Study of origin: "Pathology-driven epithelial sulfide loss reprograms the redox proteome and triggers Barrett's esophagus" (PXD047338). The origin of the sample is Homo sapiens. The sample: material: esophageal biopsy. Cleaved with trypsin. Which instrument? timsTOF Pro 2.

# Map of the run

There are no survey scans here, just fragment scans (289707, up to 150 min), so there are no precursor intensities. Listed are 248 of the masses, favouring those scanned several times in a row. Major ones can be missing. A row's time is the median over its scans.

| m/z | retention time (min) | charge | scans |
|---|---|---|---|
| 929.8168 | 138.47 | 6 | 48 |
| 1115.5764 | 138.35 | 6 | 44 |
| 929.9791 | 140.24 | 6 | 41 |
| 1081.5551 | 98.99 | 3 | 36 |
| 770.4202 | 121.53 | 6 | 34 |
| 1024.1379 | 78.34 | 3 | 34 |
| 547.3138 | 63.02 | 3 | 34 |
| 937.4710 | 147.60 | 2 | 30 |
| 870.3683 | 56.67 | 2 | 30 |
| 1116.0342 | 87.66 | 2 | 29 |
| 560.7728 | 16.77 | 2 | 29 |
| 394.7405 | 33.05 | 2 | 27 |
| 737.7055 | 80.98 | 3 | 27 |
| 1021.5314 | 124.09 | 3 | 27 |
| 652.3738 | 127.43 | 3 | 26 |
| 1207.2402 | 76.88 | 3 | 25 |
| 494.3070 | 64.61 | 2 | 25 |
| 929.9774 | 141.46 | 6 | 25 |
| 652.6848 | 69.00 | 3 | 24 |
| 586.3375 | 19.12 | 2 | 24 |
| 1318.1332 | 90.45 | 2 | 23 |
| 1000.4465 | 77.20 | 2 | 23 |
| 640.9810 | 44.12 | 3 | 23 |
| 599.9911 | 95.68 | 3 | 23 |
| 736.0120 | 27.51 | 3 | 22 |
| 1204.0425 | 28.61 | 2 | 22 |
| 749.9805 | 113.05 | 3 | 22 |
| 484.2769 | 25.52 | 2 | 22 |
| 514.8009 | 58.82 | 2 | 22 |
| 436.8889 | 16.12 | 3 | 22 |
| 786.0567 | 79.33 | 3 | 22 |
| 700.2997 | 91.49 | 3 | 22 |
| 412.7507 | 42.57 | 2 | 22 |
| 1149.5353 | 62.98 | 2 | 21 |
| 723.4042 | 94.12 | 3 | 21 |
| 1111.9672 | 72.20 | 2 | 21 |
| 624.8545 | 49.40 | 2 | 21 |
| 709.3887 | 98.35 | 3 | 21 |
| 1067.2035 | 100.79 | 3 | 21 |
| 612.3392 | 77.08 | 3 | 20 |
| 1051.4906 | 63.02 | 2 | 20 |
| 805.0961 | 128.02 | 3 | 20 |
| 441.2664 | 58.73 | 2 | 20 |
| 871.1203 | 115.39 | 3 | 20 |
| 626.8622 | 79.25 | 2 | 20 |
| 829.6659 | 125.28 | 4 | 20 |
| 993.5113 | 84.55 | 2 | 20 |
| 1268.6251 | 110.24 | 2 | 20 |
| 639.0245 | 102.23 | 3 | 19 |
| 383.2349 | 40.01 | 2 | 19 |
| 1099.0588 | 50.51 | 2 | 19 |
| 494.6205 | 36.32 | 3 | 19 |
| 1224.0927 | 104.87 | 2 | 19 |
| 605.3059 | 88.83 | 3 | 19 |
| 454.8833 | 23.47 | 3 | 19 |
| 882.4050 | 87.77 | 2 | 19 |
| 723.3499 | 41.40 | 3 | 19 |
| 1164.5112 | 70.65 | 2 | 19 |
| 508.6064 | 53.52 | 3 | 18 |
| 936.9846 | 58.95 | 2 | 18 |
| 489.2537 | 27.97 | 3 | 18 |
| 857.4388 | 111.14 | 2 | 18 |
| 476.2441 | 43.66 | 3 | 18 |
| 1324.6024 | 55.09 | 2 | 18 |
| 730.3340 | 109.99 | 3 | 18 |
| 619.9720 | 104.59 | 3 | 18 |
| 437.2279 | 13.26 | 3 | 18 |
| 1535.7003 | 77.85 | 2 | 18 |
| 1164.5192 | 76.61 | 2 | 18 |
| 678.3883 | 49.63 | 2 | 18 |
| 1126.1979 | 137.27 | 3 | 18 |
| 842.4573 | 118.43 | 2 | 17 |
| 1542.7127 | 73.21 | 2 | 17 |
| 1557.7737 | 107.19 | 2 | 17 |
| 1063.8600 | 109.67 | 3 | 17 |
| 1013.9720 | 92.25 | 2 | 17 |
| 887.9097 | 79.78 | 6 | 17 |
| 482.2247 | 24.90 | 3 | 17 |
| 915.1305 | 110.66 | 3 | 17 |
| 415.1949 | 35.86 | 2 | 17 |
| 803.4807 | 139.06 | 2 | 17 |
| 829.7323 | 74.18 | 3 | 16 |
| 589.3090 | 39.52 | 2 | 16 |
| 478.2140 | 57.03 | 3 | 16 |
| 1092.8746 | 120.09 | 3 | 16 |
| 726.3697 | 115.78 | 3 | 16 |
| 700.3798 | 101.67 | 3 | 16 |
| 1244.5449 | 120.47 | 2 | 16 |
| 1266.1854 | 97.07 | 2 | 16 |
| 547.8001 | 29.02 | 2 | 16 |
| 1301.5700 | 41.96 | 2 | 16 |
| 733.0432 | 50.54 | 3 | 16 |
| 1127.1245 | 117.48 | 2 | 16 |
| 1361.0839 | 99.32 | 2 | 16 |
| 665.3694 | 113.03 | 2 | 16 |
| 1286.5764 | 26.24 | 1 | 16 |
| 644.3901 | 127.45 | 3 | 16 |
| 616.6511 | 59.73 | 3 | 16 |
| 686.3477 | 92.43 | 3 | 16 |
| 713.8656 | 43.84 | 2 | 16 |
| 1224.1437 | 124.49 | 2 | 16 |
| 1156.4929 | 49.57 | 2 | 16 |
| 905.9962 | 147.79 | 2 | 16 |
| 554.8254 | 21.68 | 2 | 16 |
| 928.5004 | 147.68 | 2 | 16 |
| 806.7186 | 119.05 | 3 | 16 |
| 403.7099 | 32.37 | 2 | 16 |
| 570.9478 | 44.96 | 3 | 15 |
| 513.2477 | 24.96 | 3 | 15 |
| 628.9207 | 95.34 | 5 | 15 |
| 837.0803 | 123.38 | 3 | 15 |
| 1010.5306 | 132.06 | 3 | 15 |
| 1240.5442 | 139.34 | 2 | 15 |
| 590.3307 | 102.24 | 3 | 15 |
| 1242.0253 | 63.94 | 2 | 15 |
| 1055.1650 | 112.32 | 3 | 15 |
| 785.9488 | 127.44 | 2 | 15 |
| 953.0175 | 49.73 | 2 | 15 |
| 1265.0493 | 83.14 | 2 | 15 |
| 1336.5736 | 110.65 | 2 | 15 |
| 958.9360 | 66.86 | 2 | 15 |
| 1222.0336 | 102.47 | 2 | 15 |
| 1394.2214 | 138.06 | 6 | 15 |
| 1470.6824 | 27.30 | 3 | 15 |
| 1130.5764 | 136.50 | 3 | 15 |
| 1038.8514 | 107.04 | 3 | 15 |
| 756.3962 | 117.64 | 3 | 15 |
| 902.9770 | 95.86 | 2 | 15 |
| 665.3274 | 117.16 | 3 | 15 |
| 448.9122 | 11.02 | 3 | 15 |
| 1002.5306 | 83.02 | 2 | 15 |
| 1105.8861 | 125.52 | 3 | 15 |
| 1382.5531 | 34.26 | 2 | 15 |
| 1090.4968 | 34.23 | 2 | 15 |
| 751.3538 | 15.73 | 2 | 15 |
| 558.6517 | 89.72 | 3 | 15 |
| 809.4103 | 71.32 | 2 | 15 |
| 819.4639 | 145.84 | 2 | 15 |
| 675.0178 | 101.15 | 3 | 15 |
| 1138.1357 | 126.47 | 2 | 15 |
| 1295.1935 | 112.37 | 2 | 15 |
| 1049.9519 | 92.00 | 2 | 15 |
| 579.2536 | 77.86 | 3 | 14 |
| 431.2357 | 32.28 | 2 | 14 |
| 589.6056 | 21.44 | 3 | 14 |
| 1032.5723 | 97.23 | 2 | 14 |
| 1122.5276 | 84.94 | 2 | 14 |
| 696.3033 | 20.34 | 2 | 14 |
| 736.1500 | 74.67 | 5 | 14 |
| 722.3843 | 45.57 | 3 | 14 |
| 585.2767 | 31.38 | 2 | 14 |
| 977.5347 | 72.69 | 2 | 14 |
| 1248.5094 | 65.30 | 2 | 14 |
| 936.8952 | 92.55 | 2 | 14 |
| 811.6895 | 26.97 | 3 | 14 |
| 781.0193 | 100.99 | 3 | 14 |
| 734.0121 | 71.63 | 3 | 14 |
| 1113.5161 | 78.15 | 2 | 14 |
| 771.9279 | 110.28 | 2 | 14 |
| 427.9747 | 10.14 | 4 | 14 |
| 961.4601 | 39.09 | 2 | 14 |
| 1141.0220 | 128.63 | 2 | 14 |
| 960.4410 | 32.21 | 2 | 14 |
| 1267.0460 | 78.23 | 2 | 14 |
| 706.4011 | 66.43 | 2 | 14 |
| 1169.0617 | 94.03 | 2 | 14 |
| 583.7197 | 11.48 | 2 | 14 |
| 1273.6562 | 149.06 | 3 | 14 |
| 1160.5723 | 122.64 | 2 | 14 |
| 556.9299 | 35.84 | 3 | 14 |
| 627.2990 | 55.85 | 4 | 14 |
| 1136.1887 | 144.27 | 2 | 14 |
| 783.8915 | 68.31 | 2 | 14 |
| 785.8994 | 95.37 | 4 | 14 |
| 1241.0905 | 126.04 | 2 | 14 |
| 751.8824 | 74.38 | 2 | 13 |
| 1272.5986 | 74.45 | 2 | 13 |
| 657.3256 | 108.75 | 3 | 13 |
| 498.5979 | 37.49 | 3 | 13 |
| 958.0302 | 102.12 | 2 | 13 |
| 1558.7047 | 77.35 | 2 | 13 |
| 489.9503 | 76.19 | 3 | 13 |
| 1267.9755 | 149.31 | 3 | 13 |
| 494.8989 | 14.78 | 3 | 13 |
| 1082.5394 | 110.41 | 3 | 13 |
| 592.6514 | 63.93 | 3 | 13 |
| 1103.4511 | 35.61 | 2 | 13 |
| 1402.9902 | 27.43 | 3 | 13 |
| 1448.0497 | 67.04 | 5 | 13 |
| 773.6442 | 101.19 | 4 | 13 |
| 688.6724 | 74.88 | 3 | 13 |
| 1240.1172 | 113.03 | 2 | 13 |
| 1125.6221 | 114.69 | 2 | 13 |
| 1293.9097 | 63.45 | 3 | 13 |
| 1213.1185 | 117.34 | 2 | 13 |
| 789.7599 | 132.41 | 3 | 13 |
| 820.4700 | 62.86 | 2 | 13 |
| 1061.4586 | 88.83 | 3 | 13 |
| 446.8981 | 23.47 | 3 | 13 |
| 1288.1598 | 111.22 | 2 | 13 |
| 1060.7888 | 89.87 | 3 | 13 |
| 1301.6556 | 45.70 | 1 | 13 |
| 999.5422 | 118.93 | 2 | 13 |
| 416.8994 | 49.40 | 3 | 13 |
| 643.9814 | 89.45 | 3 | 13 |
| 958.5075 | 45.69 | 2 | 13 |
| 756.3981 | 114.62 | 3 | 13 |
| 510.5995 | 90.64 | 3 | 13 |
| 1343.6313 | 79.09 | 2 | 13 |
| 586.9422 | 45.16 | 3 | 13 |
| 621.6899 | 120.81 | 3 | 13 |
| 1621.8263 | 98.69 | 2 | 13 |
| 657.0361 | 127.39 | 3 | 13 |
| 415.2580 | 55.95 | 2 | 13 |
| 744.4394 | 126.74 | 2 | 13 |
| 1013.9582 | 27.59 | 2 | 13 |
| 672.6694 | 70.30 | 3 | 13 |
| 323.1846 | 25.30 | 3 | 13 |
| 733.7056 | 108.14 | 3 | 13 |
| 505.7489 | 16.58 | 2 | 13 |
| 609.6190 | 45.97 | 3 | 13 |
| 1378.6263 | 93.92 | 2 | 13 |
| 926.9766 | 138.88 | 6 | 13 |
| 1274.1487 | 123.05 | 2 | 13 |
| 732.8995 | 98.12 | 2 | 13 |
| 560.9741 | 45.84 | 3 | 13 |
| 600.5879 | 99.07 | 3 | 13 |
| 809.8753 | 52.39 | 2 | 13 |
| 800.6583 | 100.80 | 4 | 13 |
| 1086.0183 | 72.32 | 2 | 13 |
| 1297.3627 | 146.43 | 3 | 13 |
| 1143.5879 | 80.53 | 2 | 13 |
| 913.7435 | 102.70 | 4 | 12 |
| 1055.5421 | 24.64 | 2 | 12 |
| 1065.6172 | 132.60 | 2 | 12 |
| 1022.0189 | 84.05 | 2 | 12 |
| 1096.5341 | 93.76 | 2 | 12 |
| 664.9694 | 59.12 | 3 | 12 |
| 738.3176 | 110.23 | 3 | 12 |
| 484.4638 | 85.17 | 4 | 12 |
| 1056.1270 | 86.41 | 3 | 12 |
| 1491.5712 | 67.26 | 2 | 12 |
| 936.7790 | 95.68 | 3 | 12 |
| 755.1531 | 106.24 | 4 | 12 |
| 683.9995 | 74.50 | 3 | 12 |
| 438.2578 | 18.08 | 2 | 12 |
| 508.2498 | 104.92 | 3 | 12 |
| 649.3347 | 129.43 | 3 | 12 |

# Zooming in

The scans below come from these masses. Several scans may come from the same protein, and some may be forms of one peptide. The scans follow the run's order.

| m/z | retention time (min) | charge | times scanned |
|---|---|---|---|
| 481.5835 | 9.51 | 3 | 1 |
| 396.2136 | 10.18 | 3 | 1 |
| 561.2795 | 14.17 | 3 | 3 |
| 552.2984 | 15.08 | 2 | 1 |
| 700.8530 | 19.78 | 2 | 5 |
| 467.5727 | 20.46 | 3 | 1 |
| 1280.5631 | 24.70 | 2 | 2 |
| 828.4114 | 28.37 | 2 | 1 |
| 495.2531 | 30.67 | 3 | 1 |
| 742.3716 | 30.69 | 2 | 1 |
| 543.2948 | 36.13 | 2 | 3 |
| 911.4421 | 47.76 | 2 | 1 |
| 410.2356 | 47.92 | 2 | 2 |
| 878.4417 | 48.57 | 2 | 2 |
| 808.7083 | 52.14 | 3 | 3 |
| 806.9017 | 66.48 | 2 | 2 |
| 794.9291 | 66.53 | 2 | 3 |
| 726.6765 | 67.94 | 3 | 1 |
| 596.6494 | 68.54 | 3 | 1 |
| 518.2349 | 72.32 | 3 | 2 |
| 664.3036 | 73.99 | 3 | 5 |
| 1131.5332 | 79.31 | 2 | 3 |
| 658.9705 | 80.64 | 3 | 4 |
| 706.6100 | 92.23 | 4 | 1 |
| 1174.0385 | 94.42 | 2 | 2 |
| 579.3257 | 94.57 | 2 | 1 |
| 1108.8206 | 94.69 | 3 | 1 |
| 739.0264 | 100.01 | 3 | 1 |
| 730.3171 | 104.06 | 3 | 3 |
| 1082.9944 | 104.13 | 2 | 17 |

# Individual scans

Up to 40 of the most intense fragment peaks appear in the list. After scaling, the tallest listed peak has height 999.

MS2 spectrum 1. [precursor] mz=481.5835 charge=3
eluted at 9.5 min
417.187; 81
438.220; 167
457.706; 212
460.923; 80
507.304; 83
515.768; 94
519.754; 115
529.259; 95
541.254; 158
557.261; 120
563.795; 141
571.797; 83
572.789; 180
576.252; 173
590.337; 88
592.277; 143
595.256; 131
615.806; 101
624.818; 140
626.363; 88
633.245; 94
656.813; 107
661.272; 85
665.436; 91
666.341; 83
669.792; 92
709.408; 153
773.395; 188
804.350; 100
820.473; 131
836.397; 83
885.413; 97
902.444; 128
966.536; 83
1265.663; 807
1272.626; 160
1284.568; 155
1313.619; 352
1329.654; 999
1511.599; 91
Explained peaks: y5 = 626.363; y6 +M[Oxidation] = 773.395; y7 +E = 902.444; y8(2+) +K = 515.768; y9(2+) +N = 572.789; y11 +GA = 1272.626; y12 +G = 1329.654; y4-H2O = 507.304; y7-NH3 = 885.413; y8-CH4SO = 966.536; y9-H2O(2+) = 563.795; y12-CH4SO = 1265.663; y12-NH3(2+) = 656.813
Best hit: LGGANKEM[Oxidation]THLQK (very strong, 99%)

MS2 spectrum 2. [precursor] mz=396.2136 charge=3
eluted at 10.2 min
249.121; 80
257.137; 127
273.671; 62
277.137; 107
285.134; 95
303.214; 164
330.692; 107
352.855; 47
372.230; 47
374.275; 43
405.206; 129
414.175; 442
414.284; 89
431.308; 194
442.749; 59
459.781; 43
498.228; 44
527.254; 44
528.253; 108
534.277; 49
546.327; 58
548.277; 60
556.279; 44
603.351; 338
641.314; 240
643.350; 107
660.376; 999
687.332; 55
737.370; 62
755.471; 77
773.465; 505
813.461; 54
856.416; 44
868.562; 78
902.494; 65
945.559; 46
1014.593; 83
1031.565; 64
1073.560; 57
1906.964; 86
Explained peaks: y2 +KR = 303.214; y3 +K = 431.308; y4 +D = 546.327; y4(2+) = 273.671; y5 +G = 603.351; y6 +G = 660.376; y6(2+) = 330.692; y7 +L = 773.465; y8 +E = 902.494; b2 +HF = 285.134; b3 +E = 414.175; b4 +L = 527.254; b6 +GG = 641.314; y3-NH3 = 414.284; y6-NH3 = 643.350; y8-H2O(2+) = 442.749; y9-H2O = 1031.565; a2 = 257.137
Best hit: HFELGGDKKR (very strong, 99%)

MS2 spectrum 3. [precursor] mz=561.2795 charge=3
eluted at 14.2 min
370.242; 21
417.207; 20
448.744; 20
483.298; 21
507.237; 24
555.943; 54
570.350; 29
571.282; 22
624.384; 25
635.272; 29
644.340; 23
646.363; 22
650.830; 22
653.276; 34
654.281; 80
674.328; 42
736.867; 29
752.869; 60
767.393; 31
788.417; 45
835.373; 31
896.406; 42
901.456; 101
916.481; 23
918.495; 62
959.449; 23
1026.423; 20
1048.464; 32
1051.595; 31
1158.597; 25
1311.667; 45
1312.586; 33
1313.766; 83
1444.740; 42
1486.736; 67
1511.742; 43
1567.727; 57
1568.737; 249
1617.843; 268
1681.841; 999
Explained peaks: y5 = 653.276; y11 = 1312.586; y14 +GGK[Methyl] = 1568.737; b4 = 370.242; b9 = 901.456; b11 +KE = 1158.597; y5-H2O = 635.272; b11-NH3(2+) = 571.282
Best hit: LGGK[Methyl]LSSEDKETM[Oxidation]EK (strong, 85%)

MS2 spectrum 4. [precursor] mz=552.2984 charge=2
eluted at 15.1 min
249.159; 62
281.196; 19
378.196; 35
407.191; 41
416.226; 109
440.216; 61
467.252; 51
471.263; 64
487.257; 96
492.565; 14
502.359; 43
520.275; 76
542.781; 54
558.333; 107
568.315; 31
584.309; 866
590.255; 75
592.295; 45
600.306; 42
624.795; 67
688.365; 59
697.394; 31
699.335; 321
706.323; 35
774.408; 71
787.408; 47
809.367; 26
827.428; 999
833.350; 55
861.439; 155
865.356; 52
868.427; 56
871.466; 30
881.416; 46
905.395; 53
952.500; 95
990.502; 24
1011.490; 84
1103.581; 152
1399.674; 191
Explained peaks: y4 = 416.226; y5 +A = 487.257; y6 +P = 584.309; y7 +D = 699.335; y8 +K = 827.428; y9 +Y = 990.502; b4 = 520.275; b6 +PA = 688.365; b5-NH3 = 600.306; a2 = 249.159; p = 1103.581; int. YKD = 407.191
Best hit: LYKDPAGPSR (very strong, 99%)

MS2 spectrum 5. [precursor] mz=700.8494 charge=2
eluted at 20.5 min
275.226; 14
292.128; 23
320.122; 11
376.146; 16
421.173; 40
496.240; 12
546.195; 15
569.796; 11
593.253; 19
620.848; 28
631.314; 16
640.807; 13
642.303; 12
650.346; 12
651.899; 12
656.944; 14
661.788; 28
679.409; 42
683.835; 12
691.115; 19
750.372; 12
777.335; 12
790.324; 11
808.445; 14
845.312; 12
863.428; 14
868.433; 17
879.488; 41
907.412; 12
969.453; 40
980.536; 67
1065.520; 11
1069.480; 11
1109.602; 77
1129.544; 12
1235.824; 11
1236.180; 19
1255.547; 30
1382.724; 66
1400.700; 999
Explained peaks: y6 = 679.409; y7 +E = 808.445; y8 +A = 879.488; y9 +T = 980.536; b2 +M[Dioxidation]K = 292.128; b3 +E = 421.173; b5 +TA = 593.253; b9 = 1069.480; p = 1400.700
Best hit: M[Dioxidation]KETAEAYLGKK (strong, 90%)

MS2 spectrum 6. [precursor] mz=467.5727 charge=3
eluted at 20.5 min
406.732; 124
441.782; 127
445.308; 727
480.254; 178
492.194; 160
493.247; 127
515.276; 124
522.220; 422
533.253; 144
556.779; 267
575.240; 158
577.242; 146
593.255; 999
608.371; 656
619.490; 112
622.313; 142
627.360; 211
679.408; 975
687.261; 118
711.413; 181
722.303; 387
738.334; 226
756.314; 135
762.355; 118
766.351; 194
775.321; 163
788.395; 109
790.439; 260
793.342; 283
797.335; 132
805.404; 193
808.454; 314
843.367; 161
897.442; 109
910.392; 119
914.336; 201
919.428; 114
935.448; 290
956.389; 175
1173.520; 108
Explained peaks: y4 = 445.308; y5 +Y = 608.371; y6 +A = 679.408; y7 +E = 808.454; b4 = 522.220; b5 +A = 593.255; b6 +E = 722.303; b7 +A = 793.342; b8 +Y = 956.389; y7-H2O = 790.439; b5-H2O = 575.240; b7-H2O = 775.321
Best hit: M[Dioxidation]KETAEAYLGKK (weak, 40%)

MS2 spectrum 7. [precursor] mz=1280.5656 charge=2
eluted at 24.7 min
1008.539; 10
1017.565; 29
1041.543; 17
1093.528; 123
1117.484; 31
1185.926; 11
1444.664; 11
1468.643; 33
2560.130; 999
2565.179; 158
Explained peaks: p = 2560.130
Best hit: M[Oxidation]AEESSSSSSSSSPTAATSQQQQLK (weak, 60%)

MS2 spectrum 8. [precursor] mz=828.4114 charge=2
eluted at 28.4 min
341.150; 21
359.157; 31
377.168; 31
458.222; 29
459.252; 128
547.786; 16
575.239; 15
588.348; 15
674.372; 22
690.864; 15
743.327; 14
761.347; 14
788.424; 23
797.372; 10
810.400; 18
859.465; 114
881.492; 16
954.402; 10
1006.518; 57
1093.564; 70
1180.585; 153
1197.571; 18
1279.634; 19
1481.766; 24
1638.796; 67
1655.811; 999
Explained peaks: y5 = 459.252; y7 +SK = 674.372; y8 +N = 788.424; y9 +A = 859.465; y10 +F = 1006.518; y11 +S = 1093.564; y12 +S = 1180.585; y14(2+) +TV = 690.864; y15 +T = 1481.766; b4 = 377.168; b8 = 797.372; b12 = 1197.571; b4-H2O = 359.157; b5-H2O = 458.222; p = 1655.811
Best hit: SSTTVSSFANSKPGSAK (very strong, 99%)

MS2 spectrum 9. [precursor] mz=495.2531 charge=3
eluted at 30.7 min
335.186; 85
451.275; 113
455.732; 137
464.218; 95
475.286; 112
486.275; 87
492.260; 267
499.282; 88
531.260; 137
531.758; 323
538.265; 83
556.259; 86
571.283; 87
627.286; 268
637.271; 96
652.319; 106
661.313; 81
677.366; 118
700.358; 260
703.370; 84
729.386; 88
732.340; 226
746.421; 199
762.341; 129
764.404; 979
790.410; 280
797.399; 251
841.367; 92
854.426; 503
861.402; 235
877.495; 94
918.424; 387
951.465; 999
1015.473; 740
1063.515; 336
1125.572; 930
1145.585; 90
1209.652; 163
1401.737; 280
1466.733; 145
Explained peaks: y4 = 556.259; y5 +A = 627.286; y7 +PH = 861.402; y8 +G = 918.424; y9 +P = 1015.473; b10(2+) = 538.265; y7-CH4SO = 797.399; y8-CH4SO = 854.426; b4-H2O = 451.275; b7-NH3 = 703.370
Best hit: QLVQPGPHAM[Oxidation]YAR (very strong, 99%)

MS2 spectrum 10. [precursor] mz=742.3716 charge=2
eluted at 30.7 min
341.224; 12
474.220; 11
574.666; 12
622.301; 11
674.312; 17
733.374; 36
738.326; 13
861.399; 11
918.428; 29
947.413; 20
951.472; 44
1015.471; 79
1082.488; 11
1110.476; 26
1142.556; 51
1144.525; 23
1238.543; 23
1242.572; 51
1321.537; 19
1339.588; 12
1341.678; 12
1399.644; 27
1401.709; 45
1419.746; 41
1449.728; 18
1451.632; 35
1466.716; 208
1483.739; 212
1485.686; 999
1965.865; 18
The same neutral mass as scan 9, at another charge and at about the same time. The peaks in common include that scan's y7, y8 and y9.
Explained peaks: y7 = 861.399; y8 +G = 918.428; y9 +P = 1015.471; b3 +QLV = 341.224; p-H2O(2+) = 733.374; p = 1483.739
Best hit: QLVQPGPHAM[Oxidation]YAR (strong, 90%)

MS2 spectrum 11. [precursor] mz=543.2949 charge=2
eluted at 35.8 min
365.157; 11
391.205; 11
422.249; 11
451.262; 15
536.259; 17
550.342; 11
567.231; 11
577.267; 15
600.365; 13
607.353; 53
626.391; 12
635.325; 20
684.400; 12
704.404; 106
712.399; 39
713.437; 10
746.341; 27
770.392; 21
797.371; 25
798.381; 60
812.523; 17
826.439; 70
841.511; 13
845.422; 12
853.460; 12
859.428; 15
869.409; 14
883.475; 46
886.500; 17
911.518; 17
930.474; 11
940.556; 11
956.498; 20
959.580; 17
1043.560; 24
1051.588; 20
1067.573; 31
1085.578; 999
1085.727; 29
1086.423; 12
Explained peaks: y3 +YIR = 451.262; y4 +V = 550.342; y5 +G = 607.353; y6 +P = 704.404; b5 = 536.259; b6 +V = 635.325; b7 +Y = 798.381; y7-NH3(2+) = 422.249; b3-NH3 = 365.157; a7 = 770.392; p = 1085.578
Best hit: [Gln->pyro-Glu]-QNRPGVYIR (very strong, 99%)

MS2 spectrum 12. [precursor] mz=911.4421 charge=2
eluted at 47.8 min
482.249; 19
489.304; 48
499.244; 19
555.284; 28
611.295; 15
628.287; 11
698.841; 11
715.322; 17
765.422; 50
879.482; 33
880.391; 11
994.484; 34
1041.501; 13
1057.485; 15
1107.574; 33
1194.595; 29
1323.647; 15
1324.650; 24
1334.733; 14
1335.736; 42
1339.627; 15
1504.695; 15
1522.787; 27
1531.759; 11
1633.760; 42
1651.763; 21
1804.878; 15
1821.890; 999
Explained peaks: y5 = 555.284; y7 +PL = 765.422; y8 +N = 879.482; y9 +D = 994.484; y10 +I = 1107.574; y11 +S = 1194.595; y12 +E = 1323.647; y15 +EQA = 1651.763; b5 = 499.244; b6 +E = 628.287; b7 +S = 715.322; b10 +IDN = 1057.485; y15-H2O = 1633.760; p = 1821.890; y12 isotope = 1324.650
Best hit: VAEQAESIDNPLHEAAK (very strong, 99%)

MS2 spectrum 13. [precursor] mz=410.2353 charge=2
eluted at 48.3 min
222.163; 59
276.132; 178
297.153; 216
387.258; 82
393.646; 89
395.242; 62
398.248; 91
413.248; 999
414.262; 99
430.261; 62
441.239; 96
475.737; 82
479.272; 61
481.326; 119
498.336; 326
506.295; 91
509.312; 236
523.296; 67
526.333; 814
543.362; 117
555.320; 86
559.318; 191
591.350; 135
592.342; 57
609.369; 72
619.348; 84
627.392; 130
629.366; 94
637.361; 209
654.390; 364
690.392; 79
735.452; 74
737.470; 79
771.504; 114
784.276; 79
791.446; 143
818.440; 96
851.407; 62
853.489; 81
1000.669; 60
Explained peaks: y4 = 506.295; b4 = 413.248; b5 +I = 526.333; b6 +Q = 654.390; y2-H2O = 276.132; b3-NH3 = 297.153; b4-H2O = 395.242; b5-NH3 = 509.312; b6-NH3 = 637.361; a5 = 498.336
Best hit: KGQVIQF (moderate, 75%)

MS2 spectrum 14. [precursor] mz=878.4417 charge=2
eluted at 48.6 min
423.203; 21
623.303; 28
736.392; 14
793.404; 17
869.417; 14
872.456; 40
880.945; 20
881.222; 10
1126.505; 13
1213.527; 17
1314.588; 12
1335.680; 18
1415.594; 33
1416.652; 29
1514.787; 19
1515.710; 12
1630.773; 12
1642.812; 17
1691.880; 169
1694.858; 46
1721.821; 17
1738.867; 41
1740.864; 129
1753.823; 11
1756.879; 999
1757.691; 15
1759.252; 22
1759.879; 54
Explained peaks: y5 = 623.303; y6 +L = 736.392; y9 +QDM[Oxidation] = 1126.505; y10 +S = 1213.527; y11 +T = 1314.588; y14 +KVT = 1642.812
Best hit: IKVTTSQDM[Oxidation]LSIM[Oxidation]EK (strong, 90%)

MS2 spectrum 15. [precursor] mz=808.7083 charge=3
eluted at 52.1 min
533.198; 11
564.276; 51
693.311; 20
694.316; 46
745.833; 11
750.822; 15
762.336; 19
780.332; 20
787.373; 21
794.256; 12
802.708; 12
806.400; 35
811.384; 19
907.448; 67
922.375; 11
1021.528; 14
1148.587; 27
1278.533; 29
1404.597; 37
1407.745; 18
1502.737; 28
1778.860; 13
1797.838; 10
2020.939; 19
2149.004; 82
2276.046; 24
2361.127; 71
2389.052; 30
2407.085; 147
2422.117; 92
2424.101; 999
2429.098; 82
Explained peaks: y4 = 564.276; y5 +E = 693.311; y6 +L = 806.400; y7 +T = 907.448; y9 +QL = 1148.587; y12 +PQE = 1502.737; y16 = 2020.939; y17 +Q = 2149.004; b4 = 533.198; b7 +NM[Oxidation]K = 922.375; b11 = 1404.597; b12-NH3(2+) = 750.822; p-CH4SO(3+) = 787.373; p-H2O(3+) = 802.708; p = 2424.101
Best hit: M[Oxidation]QQENM[Oxidation]KPQEQLTLEPYER (very strong, 99%)

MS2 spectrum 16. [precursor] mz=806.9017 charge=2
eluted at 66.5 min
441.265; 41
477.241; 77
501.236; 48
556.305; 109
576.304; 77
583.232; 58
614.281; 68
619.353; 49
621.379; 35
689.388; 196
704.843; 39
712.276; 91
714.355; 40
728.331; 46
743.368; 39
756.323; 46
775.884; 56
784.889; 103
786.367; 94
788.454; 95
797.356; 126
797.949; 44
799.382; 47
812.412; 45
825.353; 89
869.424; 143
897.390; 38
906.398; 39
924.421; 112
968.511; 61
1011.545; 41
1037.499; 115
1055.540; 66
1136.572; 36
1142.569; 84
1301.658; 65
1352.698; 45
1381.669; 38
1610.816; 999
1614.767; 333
Explained peaks: y5 = 477.241; y6 +V = 576.304; y7 +L = 689.388; y8 +V = 788.454; b5 = 583.232; b6 +E = 712.276; b7 +I = 825.353; b8 +V = 924.421; b9 +L = 1037.499; b10 +V = 1136.572; b8-H2O = 906.398; a7 = 797.356
Best hit: KSDIDEIVLVGGSTR plus an aluminium ion in place of three protons (+23.958 Da), site not determined (weak, 40%)

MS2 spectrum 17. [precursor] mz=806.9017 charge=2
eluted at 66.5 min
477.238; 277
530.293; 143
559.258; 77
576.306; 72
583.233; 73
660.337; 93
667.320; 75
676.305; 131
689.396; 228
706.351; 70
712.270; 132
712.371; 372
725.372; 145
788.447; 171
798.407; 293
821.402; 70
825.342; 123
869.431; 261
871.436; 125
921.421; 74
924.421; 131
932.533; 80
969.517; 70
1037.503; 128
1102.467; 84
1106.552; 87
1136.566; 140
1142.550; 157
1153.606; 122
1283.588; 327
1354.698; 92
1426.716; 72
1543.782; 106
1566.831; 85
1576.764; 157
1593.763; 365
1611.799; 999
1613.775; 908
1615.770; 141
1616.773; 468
Explained peaks: y5 = 477.238; y6 +V = 576.306; y7 +L = 689.396; y8 +V = 788.447; b5 = 583.233; b6 +E = 712.270; b7 +I = 825.342; b8 +V = 924.421; b9 +L = 1037.503; b10 +V = 1136.566; p-NH3(2+) = 798.407
Best hit: KSDIDEIVLVGGSTR and an aluminium ion in place of three protons (+23.958 Da), position not fixed by the fragments (weak, 40%)

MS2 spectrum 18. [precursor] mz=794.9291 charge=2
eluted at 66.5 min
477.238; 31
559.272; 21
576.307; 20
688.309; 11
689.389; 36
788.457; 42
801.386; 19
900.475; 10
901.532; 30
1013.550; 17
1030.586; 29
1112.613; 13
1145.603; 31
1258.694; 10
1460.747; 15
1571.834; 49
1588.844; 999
Explained peaks: y5 = 477.238; y6 +V = 576.307; y7 +L = 689.389; y8 +V = 788.457; y9 +I = 901.532; y10 +E = 1030.586; y11 +D = 1145.603; y12 +I = 1258.694; y14 +SD = 1460.747; b5 = 559.272; b6 +E = 688.309; b7 +I = 801.386; b9 +VL = 1013.550; b10 +V = 1112.613; p = 1588.844
Best hit: KSDIDEIVLVGGSTR (very strong, 99%)

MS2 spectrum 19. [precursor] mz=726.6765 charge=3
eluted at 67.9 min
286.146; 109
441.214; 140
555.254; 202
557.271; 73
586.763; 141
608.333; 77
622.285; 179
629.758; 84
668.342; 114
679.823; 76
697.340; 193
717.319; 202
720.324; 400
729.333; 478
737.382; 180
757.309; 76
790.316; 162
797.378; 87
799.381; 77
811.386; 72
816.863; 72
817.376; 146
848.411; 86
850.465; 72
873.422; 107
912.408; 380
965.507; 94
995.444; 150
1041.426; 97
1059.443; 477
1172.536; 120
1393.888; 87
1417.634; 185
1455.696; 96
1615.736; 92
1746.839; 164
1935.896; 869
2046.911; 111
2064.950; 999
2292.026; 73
Explained peaks: y5 = 608.333; y6 +E = 737.382; y7 +I = 850.465; y8 +D = 965.507; y14(2+) = 816.863; y15(2+) +L = 873.422; y16 +W[Trp->Kynurenin] = 1935.896; y17 +E = 2064.950; y14-NH3 = 1615.736; y17-H2O = 2046.911; b7-H2O(2+) = 441.214
Best hit: IEW[Trp->Kynurenin]LESHQDADIEDFKAK (weak, 40%)

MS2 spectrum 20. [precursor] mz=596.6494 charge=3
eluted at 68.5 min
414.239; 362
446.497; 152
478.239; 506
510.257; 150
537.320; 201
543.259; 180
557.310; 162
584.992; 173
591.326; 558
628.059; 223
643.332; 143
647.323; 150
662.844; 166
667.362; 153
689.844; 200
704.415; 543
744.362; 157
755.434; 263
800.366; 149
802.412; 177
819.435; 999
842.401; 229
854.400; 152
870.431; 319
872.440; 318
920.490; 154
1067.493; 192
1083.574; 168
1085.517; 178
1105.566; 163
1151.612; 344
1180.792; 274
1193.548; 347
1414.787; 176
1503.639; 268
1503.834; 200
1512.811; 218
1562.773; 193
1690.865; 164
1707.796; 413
Explained peaks: y4 = 478.239; y5 +I = 591.326; y6 +L = 704.415; y7 +D = 819.435; b8 = 870.431; y7-CH4SO = 755.434; y7-NH3 = 802.412; b5-H2O = 537.320; b10-NH3 = 1067.493
Best hit: QKGQIEGEVDLIGM[Oxidation]VR (strong, 90%)

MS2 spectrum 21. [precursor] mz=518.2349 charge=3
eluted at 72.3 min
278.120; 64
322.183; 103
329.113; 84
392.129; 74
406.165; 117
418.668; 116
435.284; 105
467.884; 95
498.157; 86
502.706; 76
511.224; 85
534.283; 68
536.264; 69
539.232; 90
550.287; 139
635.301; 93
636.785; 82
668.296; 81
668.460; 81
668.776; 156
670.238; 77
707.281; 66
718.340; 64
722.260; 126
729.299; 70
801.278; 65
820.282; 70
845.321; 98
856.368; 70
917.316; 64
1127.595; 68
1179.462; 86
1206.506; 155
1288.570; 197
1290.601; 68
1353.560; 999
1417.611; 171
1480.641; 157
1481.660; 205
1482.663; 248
Explained peaks: none made
Best hit: none found

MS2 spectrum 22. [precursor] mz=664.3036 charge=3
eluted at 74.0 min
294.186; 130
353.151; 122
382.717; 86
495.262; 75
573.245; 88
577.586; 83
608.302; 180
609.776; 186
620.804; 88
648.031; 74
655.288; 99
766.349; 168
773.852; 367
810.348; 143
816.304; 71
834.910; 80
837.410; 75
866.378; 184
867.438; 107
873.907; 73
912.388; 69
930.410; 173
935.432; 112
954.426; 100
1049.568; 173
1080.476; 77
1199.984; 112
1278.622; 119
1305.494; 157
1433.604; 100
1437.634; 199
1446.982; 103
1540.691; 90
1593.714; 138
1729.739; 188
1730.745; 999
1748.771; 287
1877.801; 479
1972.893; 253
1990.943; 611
Explained peaks: y2 +FK = 294.186; y6 = 766.349; y7 +A = 837.410; y9 +QD = 1080.476; y12 +ESH = 1433.604; y13(2+) +L = 773.852; y14 +W[Oxidation] = 1748.771; y15 +E = 1877.801; y14-H2O = 1730.745; y14-NH3(2+) = 866.378; y15-H2O(2+) = 930.410
Best hit: IEW[Oxidation]LESHQDADIEDFK (strong, 85%)

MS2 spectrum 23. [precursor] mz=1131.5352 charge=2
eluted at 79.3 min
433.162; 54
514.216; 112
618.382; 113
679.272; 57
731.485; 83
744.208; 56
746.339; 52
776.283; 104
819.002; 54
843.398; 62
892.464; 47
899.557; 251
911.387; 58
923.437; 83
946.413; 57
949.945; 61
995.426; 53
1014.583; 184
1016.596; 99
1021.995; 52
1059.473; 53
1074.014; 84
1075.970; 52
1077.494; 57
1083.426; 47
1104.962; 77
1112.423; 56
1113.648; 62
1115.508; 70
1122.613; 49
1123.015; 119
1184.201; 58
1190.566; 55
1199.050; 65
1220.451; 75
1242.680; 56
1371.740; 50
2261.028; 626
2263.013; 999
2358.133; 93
Explained peaks: y6 = 618.382; y9 +PAL = 899.557; y10 +D = 1014.583; y11 +V = 1113.648; y12 +E = 1242.680; y13 +E = 1371.740; y20(2+) = 1074.014; b4 = 433.162; b7 +VDE = 776.283; y19-NH3(2+) = 1021.995; b5-H2O = 514.216; p-NH3(2+) = 1123.015
Best hit: DSETVDEDEEVDPALTVGTIK (strong, 90%)

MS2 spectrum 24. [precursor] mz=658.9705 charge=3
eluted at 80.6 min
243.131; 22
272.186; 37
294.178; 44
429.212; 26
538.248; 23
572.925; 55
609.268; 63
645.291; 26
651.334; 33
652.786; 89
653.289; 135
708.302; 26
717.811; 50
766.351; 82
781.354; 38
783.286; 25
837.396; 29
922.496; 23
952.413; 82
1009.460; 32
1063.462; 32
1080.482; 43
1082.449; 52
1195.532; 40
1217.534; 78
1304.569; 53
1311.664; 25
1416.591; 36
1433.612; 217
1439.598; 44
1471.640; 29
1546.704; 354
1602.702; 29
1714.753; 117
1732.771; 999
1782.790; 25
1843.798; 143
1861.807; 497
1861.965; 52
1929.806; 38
Relative to scan 22, this peptide measures about 16.00 Da lighter. Recurring here: scan 22's y2, y6, y7, y9 and y12. Moved by the same mass: scan 22's y14 to 1732.771, y15 to 1861.807.
Explained peaks: y2 +FK = 294.178; y4 +ED = 538.248; y5 +I = 651.334; y6 +D = 766.351; y7 +A = 837.396; y8 +D = 952.413; y9 +Q = 1080.482; y10 +H = 1217.534; y10(2+) = 609.268; y11 +S = 1304.569; y11(2+) = 652.786; y12 +E = 1433.612; y13 +L = 1546.704; y14 +W = 1732.771; y15 +E = 1861.807; b2 +IE = 243.131; b3 +W = 429.212; y9-NH3 = 1063.462; y12-NH3 = 1416.591; y12-H2O(2+) = 708.302; y14-H2O = 1714.753; y15-H2O = 1843.798; p-NH3(3+) = 653.289
Best hit: IEWLESHQDADIEDFK (very strong, 99%)

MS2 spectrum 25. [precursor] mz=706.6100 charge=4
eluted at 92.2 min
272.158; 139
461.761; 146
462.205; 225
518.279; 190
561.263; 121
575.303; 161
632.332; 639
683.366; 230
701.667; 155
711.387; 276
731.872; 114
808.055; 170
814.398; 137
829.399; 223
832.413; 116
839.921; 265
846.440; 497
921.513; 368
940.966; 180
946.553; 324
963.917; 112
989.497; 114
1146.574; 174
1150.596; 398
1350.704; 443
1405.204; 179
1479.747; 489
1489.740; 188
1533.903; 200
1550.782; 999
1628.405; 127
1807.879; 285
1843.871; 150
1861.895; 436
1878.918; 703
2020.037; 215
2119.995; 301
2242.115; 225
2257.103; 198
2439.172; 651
Explained peaks: y6 = 711.387; y8 +PL = 921.513; y9(2+) +N = 518.279; y10 +D = 1150.596; y11(2+) +I = 632.332; y12 +S = 1350.704; y13 +E = 1479.747; y14 +A = 1550.782; y15(2+) +Q = 839.921; y16 +E = 1807.879; y17 +A = 1878.918; y18(2+) +V = 989.497; y22 = 2439.172; b3 +TGL = 272.158; b7 = 683.366; b8 +Y = 846.440; y13-NH3(2+) = 731.872; y17-NH3 = 1861.895; b8-NH3 = 829.399; int. PSNYV = 561.263
Best hit: TGLIPSNYVAEQAESIDNPLHEAAKR (very strong, 99%)

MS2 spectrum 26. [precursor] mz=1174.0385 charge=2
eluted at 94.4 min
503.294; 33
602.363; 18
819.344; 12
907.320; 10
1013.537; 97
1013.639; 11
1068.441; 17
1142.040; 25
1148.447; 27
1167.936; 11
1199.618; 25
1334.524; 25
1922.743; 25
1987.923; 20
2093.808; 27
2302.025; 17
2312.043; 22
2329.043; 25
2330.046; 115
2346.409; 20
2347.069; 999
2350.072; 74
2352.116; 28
Explained peaks: y4 = 503.294; y5 +V = 602.363; y8 +PWQ = 1013.537; y9 +W = 1199.618; b11 = 1148.447; b12 +W = 1334.524; p-CH4SO(2+) = 1142.040; p = 2347.069
Best hit: M[Oxidation]VGGQDTQEGEWPWQVSIQR (weak, 60%)

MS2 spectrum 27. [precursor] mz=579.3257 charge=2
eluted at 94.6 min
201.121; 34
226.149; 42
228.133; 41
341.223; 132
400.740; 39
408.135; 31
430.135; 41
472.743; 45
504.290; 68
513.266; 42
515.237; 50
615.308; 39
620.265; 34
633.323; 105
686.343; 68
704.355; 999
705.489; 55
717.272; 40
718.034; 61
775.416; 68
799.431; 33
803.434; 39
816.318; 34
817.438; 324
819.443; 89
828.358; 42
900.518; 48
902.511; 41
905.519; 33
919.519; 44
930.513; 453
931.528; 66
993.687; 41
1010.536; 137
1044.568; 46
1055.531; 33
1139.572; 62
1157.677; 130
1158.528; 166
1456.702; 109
Explained peaks: y5 = 633.323; y6 +A = 704.355; y7 +I = 817.438; y8 +L = 930.513; y9 +N = 1044.568; b2 +LN = 228.133; b3 +L = 341.223; y5-H2O = 615.308; y6-H2O = 686.343; y7-H2O = 799.431
Best hit: LNLIAELESR (very strong, 99%)

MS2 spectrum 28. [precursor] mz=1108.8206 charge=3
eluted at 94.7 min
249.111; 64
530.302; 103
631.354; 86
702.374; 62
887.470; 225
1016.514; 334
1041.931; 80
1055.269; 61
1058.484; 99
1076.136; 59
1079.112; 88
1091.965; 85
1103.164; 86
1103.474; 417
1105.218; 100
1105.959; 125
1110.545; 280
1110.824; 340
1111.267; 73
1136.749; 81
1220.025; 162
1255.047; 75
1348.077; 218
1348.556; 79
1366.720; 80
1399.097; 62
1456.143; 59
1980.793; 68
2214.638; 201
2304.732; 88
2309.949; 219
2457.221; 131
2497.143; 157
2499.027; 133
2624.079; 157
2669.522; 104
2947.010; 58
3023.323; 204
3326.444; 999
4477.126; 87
Explained peaks: none made
Best hit: unknown

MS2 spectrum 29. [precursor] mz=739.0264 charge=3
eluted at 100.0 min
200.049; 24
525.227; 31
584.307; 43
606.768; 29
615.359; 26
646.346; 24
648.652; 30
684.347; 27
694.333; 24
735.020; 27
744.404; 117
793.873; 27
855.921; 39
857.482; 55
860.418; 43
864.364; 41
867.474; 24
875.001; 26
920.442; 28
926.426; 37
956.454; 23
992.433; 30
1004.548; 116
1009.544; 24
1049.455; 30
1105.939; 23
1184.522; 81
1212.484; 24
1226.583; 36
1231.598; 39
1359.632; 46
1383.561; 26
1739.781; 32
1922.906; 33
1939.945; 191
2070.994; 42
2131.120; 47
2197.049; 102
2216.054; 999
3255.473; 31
Explained peaks: y5 = 615.359; y6 +E = 744.404; y7 +L = 857.482; y8 +F = 1004.548; y9(2+) +Y = 584.307
Best hit: FETEKNNGAGYFLEHLAFK (strong, 90%)

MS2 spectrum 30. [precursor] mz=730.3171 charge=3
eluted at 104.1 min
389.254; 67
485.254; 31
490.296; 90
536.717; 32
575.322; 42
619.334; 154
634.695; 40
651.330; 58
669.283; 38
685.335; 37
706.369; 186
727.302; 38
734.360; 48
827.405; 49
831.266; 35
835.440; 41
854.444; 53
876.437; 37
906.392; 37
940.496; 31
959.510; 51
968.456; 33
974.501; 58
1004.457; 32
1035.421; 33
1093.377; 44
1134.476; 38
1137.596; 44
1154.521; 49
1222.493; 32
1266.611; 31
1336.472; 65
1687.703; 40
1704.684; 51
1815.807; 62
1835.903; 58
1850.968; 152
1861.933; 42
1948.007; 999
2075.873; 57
Explained peaks: y3 +LTR = 389.254; y4 +T = 490.296; y5 +E = 619.334; y6 +S = 706.369; y8 +DF = 968.456; y10 +GE = 1154.521; y14 = 1704.684; y17 +EIE = 2075.873; b4 = 485.254; b8 = 1035.421; y7-H2O = 835.440; y12-NH3(2+) = 727.302
Best hit: IEIESFYEGEDFSETLTR, carrying an aluminium ion in place of three protons (+23.958 Da) at an undetermined site (weak, 40%)

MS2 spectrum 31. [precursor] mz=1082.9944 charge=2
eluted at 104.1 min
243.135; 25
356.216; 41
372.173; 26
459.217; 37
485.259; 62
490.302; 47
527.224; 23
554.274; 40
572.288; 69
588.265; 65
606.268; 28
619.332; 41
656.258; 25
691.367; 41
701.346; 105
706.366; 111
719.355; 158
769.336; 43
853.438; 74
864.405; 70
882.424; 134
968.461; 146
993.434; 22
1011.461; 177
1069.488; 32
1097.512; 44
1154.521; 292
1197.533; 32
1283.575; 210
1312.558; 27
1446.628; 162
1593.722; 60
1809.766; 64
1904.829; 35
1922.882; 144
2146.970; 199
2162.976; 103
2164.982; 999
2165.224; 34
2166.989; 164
Explained peaks: y4 = 490.302; y5 +E = 619.332; y6 +S = 706.366; y7 +F = 853.438; y8 +D = 968.461; y9 +E = 1097.512; y10 +G = 1154.521; y11 +E = 1283.575; y12 +Y = 1446.628; y13 +F = 1593.722; y15 +ES = 1809.766; y16 +I = 1922.882; b2 +IE = 243.135; b3 +I = 356.216; b4 +E = 485.259; b5 +S = 572.288; b6 +F = 719.355; b7 +Y = 882.424; b8 +E = 1011.461; b10 +GE = 1197.533; b11 +D = 1312.558; y16-H2O = 1904.829; b5-H2O = 554.274; b6-H2O = 701.346; b7-H2O = 864.405; a6 = 691.367; p = 2164.982; int. EIE = 372.173
Best hit: IEIESFYEGEDFSETLTR (very strong, 99%)

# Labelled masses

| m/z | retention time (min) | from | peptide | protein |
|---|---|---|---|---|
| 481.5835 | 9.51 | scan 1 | LGGANKEM[Oxidation]THLQK | SMC1A |
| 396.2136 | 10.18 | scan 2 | HFELGGDKKR | RPL36A (or a close relative) |
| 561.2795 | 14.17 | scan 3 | LGGK[Methyl]LSSEDKETM[Oxidation]EK | HSPA5 |
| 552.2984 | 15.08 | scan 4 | LYKDPAGPSR | HECTD3 |
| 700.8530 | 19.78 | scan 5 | M[Dioxidation]KETAEAYLGKK | HSPA5 |
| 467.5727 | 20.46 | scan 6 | M[Dioxidation]KETAEAYLGKK (only a guess) | HSPA5, if the peptide is right |
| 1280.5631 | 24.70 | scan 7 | M[Oxidation]AEESSSSSSSSSPTAATSQQQQLK (uncertain) | CUL4B, if the peptide is right |
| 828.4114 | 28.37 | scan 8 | SSTTVSSFANSKPGSAK | CUL4B |
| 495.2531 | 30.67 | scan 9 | QLVQPGPHAM[Oxidation]YAR | PRSS27 |
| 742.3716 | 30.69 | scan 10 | QLVQPGPHAM[Oxidation]YAR | PRSS27 |
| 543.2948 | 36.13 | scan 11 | [Gln->pyro-Glu]-QNRPGVYIR | PRSS27 |
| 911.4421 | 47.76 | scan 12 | VAEQAESIDNPLHEAAK | OSTF1 |
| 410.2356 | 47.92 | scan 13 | KGQVIQF (uncertain) | RPL36A (or a close relative), if the peptide is right |
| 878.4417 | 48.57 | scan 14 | IKVTTSQDM[Oxidation]LSIM[Oxidation]EK | SERPING1 |
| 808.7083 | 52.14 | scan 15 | M[Oxidation]QQENM[Oxidation]KPQEQLTLEPYER | FBL |
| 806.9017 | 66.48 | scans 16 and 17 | KSDIDEIVLVGGSTR with an aluminium ion in place of three protons (+23.958 Da); the site is not settled (only a guess) | HSPA5, if the peptide is right |
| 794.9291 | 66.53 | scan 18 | KSDIDEIVLVGGSTR | HSPA5 |
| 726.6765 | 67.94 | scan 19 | IEW[Trp->Kynurenin]LESHQDADIEDFKAK (only a guess) | HSPA5, if the peptide is right |
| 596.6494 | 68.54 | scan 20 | QKGQIEGEVDLIGM[Oxidation]VR | SURF1 |
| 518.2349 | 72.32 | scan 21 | unknown | - |
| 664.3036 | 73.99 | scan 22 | IEW[Oxidation]LESHQDADIEDFK | HSPA5 |
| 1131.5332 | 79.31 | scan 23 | DSETVDEDEEVDPALTVGTIK | PDCD11 |
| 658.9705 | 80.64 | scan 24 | IEWLESHQDADIEDFK | HSPA5 |
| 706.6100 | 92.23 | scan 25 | TGLIPSNYVAEQAESIDNPLHEAAKR | OSTF1 |
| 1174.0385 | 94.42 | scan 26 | M[Oxidation]VGGQDTQEGEWPWQVSIQR (uncertain) | PRSS27, if the peptide is right |
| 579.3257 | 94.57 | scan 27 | LNLIAELESR | SURF1 |
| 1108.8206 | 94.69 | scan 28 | unknown | - |
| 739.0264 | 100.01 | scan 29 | FETEKNNGAGYFLEHLAFK | UQCRC1 |
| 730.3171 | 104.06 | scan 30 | IEIESFYEGEDFSETLTR with an aluminium ion in place of three protons (+23.958 Da); the site is not settled (only a guess) | HSPA5, if the peptide is right |
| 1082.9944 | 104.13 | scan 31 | IEIESFYEGEDFSETLTR | HSPA5 |

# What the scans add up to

- Scans 3, 5, 18, 22, 24 and 31: 5 peptides of Endoplasmic reticulum chaperone BiP (HSPA5, P11021). These scans cover residues 153-164, 307-324, 353-367, 582-596 and 602-617 of its 654 residues. Scans 6, 16, 17, 19 and 30 may belong here too.
- Scans 9, 10 and 11: 2 peptides of Serine protease 27 (PRSS27, Q9BQR3). These scans cover residues 94-106 and 256-264 of its 290 residues. Scan 26 may belong here too.
- Scans 12 and 25: 2 peptides of Osteoclast-stimulating factor 1 (OSTF1, Q92882). These scans cover residues 58-83 of its 214 residues.
- Scans 20 and 27: 2 peptides of Surfeit locus protein 1 (SURF1, Q15526). These scans cover residues 88-97 and 193-208 of its 300 residues.